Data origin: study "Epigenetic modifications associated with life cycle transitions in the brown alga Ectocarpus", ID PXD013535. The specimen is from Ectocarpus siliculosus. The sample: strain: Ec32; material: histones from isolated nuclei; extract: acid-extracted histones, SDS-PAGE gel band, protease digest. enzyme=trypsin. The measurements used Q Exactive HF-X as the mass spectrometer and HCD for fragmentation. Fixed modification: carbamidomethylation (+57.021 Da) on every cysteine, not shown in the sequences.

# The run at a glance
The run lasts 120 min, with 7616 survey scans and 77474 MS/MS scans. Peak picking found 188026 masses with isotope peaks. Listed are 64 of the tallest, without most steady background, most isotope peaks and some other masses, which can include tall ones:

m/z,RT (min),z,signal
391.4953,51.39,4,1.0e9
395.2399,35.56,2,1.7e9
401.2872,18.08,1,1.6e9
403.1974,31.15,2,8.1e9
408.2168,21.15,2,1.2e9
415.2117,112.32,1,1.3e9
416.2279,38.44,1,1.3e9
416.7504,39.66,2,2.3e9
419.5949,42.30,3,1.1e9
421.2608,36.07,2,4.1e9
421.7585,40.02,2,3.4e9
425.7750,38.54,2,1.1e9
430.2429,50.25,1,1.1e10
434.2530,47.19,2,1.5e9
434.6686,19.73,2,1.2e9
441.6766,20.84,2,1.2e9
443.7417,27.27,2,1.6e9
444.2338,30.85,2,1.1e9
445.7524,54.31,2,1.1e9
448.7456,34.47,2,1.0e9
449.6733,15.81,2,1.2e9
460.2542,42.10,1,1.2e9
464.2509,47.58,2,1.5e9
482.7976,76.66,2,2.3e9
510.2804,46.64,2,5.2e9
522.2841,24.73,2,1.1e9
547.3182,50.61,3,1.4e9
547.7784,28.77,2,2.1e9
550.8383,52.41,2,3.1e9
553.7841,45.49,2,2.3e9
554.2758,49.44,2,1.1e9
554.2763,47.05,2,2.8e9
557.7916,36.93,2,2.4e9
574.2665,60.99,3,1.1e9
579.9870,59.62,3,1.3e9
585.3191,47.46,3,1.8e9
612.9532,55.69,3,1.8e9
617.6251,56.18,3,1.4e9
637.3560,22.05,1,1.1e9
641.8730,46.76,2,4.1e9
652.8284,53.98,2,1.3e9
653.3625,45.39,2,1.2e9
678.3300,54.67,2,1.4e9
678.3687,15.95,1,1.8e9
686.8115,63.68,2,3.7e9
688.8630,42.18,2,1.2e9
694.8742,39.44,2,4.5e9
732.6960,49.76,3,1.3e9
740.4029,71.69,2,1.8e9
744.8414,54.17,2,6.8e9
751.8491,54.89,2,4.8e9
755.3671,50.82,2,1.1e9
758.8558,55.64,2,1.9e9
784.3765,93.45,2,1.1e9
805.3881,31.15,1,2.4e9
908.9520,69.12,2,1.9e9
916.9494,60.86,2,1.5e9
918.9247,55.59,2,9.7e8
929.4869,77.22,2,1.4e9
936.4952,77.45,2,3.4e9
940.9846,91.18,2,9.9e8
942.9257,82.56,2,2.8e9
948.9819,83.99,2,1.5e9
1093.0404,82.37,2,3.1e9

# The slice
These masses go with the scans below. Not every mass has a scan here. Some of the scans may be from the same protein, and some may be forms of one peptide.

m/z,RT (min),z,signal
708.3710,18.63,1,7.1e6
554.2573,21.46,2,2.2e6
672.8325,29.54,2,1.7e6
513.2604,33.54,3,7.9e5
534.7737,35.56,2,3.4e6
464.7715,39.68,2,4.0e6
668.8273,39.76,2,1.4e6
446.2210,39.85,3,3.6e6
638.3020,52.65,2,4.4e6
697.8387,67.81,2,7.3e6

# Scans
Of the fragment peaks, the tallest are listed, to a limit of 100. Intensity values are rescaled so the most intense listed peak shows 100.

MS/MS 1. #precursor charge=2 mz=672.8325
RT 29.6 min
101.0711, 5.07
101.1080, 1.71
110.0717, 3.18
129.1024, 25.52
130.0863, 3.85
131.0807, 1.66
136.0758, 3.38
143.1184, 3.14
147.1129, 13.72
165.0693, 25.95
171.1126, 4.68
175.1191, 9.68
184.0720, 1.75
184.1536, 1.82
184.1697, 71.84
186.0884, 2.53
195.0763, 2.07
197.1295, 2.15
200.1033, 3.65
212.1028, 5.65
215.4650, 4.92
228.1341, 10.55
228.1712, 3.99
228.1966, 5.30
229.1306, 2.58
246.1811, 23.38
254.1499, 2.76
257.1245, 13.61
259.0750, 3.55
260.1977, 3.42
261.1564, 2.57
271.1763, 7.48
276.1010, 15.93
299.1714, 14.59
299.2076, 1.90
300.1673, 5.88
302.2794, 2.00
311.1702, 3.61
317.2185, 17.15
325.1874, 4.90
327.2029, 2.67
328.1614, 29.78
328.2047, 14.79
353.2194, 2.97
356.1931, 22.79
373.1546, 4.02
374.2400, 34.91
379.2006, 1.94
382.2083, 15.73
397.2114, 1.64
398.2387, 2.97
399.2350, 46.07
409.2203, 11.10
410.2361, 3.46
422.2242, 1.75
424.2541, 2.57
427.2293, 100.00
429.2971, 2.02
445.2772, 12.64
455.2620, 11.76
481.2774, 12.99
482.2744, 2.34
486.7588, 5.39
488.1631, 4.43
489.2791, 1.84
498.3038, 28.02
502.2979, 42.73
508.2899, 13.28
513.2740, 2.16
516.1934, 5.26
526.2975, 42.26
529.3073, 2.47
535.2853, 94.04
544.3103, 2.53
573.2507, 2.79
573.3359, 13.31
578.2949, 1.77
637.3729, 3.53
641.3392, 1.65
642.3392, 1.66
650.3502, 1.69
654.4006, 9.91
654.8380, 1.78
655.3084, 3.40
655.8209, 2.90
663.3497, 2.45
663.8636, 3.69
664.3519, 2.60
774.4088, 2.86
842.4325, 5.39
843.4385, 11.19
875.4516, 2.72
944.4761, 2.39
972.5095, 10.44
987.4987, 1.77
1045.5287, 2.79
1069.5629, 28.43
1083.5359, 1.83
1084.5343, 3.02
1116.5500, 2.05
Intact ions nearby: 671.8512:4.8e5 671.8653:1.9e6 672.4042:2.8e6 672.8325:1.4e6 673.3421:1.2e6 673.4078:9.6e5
Identified fragments: y1 +R = 175.1191, y8 = 774.4088, y9 +T = 875.4516, y10 +P = 972.5095, y10^2 = 486.7588, y11 +P = 1069.5629, y11^2 = 535.2853, b2 +M[Oxidation]Q = 276.1010, b3 +P = 373.1546, b2-64 = 212.1028, b2-17 = 259.0750, Imm-Q = 101.0711
Ranking:
1. M[Oxidation]QPPTTPGSASVR (prob. 40%)
Protein: Potassium channel tetramerisation-type BTB domain-containing protein (Esi_0132_0025, D8LEK7), if the peptide is right

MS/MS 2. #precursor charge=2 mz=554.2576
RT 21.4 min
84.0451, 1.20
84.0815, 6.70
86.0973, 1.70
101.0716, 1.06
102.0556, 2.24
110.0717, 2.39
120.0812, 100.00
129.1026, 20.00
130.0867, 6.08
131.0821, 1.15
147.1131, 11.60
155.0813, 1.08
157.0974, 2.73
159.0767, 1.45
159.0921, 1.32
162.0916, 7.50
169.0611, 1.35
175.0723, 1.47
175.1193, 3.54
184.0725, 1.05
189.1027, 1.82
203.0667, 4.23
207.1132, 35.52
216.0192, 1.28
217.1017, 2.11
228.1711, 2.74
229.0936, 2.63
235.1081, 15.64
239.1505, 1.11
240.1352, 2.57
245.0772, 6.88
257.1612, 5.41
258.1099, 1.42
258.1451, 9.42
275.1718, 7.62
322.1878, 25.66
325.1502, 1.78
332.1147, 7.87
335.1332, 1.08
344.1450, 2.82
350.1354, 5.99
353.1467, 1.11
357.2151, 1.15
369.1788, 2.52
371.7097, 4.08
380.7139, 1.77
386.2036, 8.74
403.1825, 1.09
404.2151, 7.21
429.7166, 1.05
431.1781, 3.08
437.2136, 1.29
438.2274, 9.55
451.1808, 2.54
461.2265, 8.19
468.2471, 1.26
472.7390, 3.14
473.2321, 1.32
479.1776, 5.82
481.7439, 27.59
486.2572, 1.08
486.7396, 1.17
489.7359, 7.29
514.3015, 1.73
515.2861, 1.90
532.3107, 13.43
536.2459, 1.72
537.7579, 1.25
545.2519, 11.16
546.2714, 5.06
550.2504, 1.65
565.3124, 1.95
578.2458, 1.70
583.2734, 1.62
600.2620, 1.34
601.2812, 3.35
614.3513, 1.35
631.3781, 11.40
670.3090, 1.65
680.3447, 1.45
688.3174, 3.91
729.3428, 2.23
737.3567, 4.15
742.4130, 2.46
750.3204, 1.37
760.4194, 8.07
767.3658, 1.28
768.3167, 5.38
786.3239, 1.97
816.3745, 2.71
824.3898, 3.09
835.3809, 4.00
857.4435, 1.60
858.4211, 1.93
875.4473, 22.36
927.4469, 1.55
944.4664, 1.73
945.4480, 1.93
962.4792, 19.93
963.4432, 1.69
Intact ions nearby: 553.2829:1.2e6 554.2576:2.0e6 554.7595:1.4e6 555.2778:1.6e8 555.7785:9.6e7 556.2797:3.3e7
Identified fragments: y1 +R = 175.1193, y2 +F = 322.1878, y3 +D = 437.2136, y4 +K = 565.3124, y5 +D = 680.3447, y6 +G = 737.3567, y6^2 = 369.1788, y7 +S = 824.3898, y8^2 +P = 461.2265, y9^2 +G = 489.7359, b8 = 786.3239, b2-18 = 169.0611, b4-18 = 353.1467, b8-18 = 768.3167, a1 = 102.0556, a2 = 159.0767, parent-18^2 = 545.2519, internal PSGDKD = 600.2620, Imm-E-18 = 84.0451, Imm-K-17 = 84.0815, Imm-F = 120.0812
Ranking:
1. EGPSGDKDFR (prob. 99%)
Protein: Potassium channel tetramerisation-type BTB domain-containing protein (Esi_0132_0025, D8LEK7)

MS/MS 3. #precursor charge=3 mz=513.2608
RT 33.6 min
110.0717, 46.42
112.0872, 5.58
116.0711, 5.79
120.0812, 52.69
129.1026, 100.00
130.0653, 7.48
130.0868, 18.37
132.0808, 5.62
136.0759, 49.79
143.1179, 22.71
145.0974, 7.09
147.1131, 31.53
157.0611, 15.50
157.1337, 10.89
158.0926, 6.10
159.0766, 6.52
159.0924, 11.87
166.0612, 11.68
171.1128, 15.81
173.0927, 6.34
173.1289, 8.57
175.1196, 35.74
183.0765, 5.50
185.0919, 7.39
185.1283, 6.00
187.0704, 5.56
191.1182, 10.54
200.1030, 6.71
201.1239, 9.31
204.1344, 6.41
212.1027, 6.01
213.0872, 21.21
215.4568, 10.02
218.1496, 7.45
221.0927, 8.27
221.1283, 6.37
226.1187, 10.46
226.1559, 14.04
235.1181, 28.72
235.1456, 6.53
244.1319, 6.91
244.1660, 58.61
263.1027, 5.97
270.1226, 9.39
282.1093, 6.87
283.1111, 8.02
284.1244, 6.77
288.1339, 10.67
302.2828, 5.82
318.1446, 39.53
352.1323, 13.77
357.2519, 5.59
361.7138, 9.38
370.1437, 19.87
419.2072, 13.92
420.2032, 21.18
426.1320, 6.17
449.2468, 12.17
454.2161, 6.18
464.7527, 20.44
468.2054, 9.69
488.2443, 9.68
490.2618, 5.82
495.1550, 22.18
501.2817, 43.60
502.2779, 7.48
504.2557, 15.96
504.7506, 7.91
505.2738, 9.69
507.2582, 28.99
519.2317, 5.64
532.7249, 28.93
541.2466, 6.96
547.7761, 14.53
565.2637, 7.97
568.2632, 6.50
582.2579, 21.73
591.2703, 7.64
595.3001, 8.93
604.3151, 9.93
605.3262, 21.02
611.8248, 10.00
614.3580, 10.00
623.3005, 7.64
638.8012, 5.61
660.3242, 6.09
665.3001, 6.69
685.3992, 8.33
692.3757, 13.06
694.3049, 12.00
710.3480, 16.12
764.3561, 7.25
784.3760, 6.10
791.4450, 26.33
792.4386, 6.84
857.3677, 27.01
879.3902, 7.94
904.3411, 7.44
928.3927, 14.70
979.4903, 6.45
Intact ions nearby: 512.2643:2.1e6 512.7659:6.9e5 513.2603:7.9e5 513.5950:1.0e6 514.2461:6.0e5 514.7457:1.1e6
Identified fragments: y1 +K = 147.1131, y2 +P = 244.1660, y3 +L = 357.2519, y6^2 +HEV = 361.7138, y9^2 +GEA = 490.2618, y10^2 +D = 547.7761, y11^2 +K = 611.8248, b10^2 = 591.2703, y1-18 = 129.1026, y1-17 = 130.0868, y2-18 = 226.1559, b4-18 = 541.2466, b8-18^2 = 468.2054, b9-18^2 = 532.7249, b10-18^2 = 582.2579, b11-18^2 = 638.8012, a2 = 288.1339, parent-18^3 = 507.2582, Imm-H = 110.0717, Imm-W = 159.0924
Ranking:
1. EWKDGEAHEVLPK (prob. 99%)
Protein: Uncharacterized protein (Esi_0022_0051, D8LID8)

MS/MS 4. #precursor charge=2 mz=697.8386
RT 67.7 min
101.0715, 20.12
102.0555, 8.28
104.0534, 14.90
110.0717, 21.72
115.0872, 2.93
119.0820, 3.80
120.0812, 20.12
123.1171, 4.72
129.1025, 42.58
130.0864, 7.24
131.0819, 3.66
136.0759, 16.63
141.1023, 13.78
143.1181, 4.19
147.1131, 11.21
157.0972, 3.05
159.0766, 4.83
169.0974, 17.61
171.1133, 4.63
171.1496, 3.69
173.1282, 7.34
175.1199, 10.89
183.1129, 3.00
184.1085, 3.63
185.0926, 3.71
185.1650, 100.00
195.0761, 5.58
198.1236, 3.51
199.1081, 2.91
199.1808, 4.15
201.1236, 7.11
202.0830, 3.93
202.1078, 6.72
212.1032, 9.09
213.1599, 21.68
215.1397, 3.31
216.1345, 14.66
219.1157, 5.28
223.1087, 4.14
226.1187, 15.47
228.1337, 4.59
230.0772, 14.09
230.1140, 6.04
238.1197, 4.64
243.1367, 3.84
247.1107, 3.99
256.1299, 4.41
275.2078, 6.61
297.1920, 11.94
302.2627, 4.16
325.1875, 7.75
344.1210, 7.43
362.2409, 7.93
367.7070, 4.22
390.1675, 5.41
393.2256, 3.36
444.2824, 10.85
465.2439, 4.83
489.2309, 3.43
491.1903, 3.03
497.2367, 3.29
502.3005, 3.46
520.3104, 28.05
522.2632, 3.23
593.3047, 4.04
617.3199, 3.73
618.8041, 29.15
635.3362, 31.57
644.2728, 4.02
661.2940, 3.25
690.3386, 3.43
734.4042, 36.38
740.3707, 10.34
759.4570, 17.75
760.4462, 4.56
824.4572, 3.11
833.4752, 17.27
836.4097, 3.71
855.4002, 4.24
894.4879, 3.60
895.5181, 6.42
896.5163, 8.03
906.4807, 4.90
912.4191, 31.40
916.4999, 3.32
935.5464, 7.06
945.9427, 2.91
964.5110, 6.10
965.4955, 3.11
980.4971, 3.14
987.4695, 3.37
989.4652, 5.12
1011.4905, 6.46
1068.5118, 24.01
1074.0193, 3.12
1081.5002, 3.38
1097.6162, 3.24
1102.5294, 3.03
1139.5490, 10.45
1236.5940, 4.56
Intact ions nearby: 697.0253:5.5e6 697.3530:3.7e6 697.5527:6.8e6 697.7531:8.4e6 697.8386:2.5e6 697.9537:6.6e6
Identified fragments: y1 +R = 175.1199, y3 +AF = 393.2256, y4 +E = 522.2632, y5 +A = 593.3047, y6 +F = 740.3707, y7 +D = 855.4002, y8 +G = 912.4191, y9 +V = 1011.4905, y10 +G = 1068.5118, y11 +A = 1139.5490, y12 +P = 1236.5940, y12^2 = 618.8041, b2 +GT = 159.0766, b3 +P = 256.1299, b3-18 = 238.1197, b6-18 = 465.2439, a2 = 131.0819, a3 = 228.1337, internal PAG = 226.1187, internal PAGV = 325.1875, internal PAGVGD = 497.2367, Imm-E = 102.0555, Imm-F = 120.0812
Ranking:
1. GTPAGVGDFAEAFR (prob. 99%)
Protein: Uncharacterized protein (Esi_0022_0051, D8LID8)
Likely interfering peptide: VINDNFGIKEALMTTVHAM[Oxidation]TATQM[Oxidation]VVDGTSKK, charge 5, m/z 697.35; its peaks: y1 = 147.1131, b2 = 213.1599, y2 = 275.2078, y3 = 362.2409, y5 = 520.3104, y6 = 635.3362, y7 = 734.4042, y8 = 833.4752

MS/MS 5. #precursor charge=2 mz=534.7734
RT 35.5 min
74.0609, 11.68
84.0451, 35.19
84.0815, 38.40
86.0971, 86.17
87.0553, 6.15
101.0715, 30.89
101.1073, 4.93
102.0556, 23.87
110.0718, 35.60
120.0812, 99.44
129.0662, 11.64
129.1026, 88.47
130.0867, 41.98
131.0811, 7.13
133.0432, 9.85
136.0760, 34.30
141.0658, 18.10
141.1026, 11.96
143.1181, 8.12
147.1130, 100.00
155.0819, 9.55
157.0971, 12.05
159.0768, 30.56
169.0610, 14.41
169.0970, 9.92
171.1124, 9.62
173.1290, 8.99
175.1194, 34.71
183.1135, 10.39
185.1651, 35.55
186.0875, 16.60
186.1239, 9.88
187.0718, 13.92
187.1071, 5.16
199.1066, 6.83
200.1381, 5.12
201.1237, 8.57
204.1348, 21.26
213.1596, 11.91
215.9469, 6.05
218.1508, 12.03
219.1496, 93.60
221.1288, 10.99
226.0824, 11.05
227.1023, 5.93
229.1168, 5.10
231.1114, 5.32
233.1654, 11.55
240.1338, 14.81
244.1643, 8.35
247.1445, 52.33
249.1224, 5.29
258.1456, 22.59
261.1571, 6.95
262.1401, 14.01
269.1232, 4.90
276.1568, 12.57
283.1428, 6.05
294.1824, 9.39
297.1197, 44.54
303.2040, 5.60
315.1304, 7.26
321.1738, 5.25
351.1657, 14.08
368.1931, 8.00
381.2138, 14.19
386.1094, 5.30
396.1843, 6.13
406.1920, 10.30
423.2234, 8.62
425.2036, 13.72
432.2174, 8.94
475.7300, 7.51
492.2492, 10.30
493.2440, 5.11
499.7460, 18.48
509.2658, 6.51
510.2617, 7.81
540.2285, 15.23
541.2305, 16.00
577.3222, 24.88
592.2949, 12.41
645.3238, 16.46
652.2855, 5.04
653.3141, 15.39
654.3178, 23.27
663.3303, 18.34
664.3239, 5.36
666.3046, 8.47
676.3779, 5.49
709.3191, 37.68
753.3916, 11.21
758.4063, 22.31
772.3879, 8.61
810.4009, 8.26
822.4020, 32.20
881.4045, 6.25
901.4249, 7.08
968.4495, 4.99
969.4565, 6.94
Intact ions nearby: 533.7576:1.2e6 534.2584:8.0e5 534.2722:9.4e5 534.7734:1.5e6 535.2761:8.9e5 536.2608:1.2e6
Identified fragments: y1 +K = 147.1130, y2 +A = 218.1508, y7 = 709.3191, y8 +L = 822.4020, b2 +VF = 247.1445, y1-18 = 129.1026, y1-17 = 130.0867, y2-18 = 200.1381, y2-17 = 201.1237, y7-64 = 645.3238, y8-64 = 758.4063, a2 = 219.1496, internal LGS-18 = 240.1338, internal LGS = 258.1456, Imm-E-18 = 84.0451, Imm-K-17 = 84.0815, Imm-L/I = 86.0971, Imm-K = 101.1073, Imm-E = 102.0556, Imm-F = 120.0812
Ranking:
1. VFLGSM[Oxidation]EAAK (prob. 99%)
Protein: Uncharacterized protein (Esi_0022_0051, D8LID8)
Likely interfering peptide: EGQVLDYDK, charge 2, m/z 533.76; its peaks: b2 = 187.0718, y2 = 262.1401, b3 = 315.1304, y3 = 425.2036, y4 = 540.2285, y5 = 653.3141

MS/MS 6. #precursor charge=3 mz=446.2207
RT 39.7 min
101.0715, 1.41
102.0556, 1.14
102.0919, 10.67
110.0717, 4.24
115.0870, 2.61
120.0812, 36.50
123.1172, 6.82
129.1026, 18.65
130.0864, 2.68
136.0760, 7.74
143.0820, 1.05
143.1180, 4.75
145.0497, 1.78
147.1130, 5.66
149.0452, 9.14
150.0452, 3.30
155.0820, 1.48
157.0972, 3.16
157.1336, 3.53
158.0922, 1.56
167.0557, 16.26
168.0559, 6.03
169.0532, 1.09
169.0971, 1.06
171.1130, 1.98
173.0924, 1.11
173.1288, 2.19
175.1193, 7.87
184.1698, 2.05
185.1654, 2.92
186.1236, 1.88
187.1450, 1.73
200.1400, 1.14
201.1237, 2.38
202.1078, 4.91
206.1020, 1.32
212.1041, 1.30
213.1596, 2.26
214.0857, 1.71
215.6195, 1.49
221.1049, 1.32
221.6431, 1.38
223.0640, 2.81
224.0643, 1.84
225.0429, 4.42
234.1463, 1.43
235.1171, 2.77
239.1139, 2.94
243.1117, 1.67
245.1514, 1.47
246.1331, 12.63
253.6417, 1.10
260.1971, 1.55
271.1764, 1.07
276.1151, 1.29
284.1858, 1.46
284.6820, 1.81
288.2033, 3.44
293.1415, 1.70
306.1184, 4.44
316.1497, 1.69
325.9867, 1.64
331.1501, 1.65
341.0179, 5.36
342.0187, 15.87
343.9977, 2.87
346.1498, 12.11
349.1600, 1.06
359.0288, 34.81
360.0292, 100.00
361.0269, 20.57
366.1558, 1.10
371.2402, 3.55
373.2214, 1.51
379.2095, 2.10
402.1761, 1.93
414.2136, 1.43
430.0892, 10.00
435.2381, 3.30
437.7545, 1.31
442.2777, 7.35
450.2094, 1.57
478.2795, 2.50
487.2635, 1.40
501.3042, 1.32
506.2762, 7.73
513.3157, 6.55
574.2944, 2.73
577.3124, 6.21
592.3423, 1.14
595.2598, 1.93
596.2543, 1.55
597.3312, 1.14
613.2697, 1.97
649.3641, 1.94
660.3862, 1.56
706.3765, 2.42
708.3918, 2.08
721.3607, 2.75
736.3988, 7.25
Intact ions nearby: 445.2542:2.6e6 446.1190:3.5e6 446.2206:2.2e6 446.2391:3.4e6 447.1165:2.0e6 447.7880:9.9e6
Identified fragments: y1 +R = 175.1193, y2 +L = 288.2033, y3 +M[Oxidation] = 435.2381, y4 +A = 506.2762, y4^2 = 253.6417, y5 +A = 577.3124, b2 +NP = 212.1041, b3 +H = 349.1600, b4 +T = 450.2094, b5 +Y = 613.2697, y1-17 = 158.0922, y2-17 = 271.1764, y3-64 = 371.2402, y4-64 = 442.2777, y4-64^2 = 221.6431, y5-64 = 513.3157, y6-64 = 660.3862, b3-18 = 331.1501, b5-18 = 595.2598, Imm-H = 110.0717, Imm-F = 120.0812, Imm-Y = 136.0760
Ranking:
1. NPHTYFAAM[Oxidation]LR (prob. 99%)
Protein: Potassium channel tetramerisation-type BTB domain-containing protein (Esi_0132_0025, D8LEK7)

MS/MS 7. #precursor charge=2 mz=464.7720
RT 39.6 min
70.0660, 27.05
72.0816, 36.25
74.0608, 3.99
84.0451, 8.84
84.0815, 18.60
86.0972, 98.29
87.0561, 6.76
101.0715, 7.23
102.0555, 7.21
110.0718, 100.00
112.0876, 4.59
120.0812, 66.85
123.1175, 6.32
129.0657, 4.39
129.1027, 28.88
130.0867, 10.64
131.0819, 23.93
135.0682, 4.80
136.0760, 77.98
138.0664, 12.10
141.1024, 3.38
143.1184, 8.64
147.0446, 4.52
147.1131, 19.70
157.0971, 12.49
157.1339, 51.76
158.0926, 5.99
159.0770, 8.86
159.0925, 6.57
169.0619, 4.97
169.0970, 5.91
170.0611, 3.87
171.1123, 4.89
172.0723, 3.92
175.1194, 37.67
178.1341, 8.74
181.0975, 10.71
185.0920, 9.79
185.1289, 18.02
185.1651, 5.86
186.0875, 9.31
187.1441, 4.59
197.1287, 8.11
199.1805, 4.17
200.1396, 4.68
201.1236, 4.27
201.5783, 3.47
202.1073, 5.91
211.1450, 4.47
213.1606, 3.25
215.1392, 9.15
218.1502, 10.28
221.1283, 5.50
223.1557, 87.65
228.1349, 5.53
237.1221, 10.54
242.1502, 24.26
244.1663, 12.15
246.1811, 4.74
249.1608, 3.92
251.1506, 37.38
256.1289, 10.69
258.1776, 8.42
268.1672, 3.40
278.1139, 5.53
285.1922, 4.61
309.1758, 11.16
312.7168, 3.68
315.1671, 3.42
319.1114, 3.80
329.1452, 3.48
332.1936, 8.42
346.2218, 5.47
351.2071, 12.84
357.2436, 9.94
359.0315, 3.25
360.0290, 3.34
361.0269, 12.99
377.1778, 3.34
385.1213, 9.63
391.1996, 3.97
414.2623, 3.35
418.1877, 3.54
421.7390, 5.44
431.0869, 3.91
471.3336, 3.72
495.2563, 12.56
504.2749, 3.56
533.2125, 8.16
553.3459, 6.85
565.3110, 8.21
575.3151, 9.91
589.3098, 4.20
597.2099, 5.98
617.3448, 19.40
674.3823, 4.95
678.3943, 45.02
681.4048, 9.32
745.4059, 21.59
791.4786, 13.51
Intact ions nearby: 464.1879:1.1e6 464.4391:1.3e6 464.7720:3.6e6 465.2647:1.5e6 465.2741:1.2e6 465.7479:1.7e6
Identified fragments: y1 +R = 175.1194, y4 +NYL = 565.3110, y5 +L = 678.3943, y6 +I = 791.4786, b2 +HI = 251.1506, y1-17 = 158.0926, b3-18 = 346.2218, a2 = 223.1557, internal LNY = 391.1996, Imm-L/I = 86.0972, Imm-N = 87.0561, Imm-H = 110.0718, Imm-R-17 = 112.0876, Imm-Y = 136.0760
Ranking:
1. HILNYLR (prob. 85%)
Protein: Potassium channel tetramerisation-type BTB domain-containing protein (Esi_0132_0025, D8LEK7)

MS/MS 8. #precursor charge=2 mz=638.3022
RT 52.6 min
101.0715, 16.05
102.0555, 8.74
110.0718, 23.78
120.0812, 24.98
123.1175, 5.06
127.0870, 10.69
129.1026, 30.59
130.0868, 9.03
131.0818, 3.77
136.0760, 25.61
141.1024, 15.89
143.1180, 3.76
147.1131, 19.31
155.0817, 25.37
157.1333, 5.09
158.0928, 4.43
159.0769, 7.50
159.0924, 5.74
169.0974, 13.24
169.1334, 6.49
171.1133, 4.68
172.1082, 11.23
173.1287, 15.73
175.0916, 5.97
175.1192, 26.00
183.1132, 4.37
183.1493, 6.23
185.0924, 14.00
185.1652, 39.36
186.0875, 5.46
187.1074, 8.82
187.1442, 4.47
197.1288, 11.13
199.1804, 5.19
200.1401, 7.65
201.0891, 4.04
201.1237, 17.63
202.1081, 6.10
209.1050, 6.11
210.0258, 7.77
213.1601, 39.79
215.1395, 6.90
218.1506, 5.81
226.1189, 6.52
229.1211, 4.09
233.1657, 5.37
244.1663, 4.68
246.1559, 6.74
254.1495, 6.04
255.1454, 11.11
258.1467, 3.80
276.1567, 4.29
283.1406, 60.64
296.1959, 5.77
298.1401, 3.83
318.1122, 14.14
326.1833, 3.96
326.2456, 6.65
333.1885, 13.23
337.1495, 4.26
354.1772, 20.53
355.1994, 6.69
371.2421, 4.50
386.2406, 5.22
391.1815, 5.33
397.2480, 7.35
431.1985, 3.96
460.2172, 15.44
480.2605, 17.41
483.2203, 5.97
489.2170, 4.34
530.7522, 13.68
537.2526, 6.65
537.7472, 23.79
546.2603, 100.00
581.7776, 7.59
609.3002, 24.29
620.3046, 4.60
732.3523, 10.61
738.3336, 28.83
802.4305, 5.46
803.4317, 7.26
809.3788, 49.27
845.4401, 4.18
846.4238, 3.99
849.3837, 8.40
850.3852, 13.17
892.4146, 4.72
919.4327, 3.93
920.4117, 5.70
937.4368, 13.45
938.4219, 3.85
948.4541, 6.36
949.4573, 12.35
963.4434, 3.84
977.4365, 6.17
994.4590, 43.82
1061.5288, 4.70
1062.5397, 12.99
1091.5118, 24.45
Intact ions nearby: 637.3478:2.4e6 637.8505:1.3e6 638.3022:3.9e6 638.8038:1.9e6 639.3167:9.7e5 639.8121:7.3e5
Identified fragments: y1 +R = 175.1192, y2 +A = 246.1559, y3 +S = 333.1885, y4 +F = 480.2605, y5 +E = 609.3002, y7 +AE = 809.3788, y8 +Q = 937.4368, y9 +G = 994.4590, y10 +P = 1091.5118, y10^2 = 546.2603, y11^2 +A = 581.7776, b2 +[Acetyl]-AA = 185.0924, y1-17 = 158.0928, y8-18 = 919.4327, y8-17 = 920.4117, y8-18^2 = 460.2172, y9-17 = 977.4365, y9-17^2 = 489.2170, y10-18^2 = 537.2526, y10-17^2 = 537.7472, a3 = 254.1495, internal APG = 226.1189, internal PGQ = 283.1406, internal APGQ = 354.1772, internal PGQAE = 483.2203, Imm-Q = 101.0715, Imm-E = 102.0555, Imm-F = 120.0812
Ranking:
1. [Acetyl]-AAPGQAEEFSAR (prob. 99%)
Protein: Uncharacterized protein (Esi_0022_0051, D8LID8)

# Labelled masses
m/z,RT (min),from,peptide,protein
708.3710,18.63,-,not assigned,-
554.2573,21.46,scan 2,EGPSGDKDFR,Potassium channel tetramerisation-type BTB domain-containing protein (D8LEK7)
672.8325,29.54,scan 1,M[Oxidation]QPPTTPGSASVR (only a guess),"Potassium channel tetramerisation-type BTB domain-containing protein (D8LEK7), if the peptide is right"
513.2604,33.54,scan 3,EWKDGEAHEVLPK,Uncharacterized protein (D8LID8)
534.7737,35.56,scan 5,VFLGSM[Oxidation]EAAK,Uncharacterized protein (D8LID8)
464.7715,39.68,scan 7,HILNYLR,Potassium channel tetramerisation-type BTB domain-containing protein (D8LEK7)
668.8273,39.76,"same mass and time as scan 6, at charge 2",NPHTYFAAM[Oxidation]LR,Potassium channel tetramerisation-type BTB domain-containing protein (D8LEK7)
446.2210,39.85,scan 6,NPHTYFAAM[Oxidation]LR,Potassium channel tetramerisation-type BTB domain-containing protein (D8LEK7)
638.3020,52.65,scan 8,[Acetyl]-AAPGQAEEFSAR,Uncharacterized protein (D8LID8)
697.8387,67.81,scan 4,GTPAGVGDFAEAFR,Uncharacterized protein (D8LID8)

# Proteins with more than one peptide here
- Scans 2, 6 and 7: 3 peptides of Potassium channel tetramerisation-type BTB domain-containing protein (Esi_0132_0025, D8LEK7). These scans cover residues 10-20, 91-97 and 146-155 of its 211 residues. Scan 1 may belong here too.
- Scans 3, 4, 5 and 8: 4 peptides of Uncharacterized protein (Esi_0022_0051, D8LID8). These scans cover residues 2-36 and 123-136 of its 164 residues.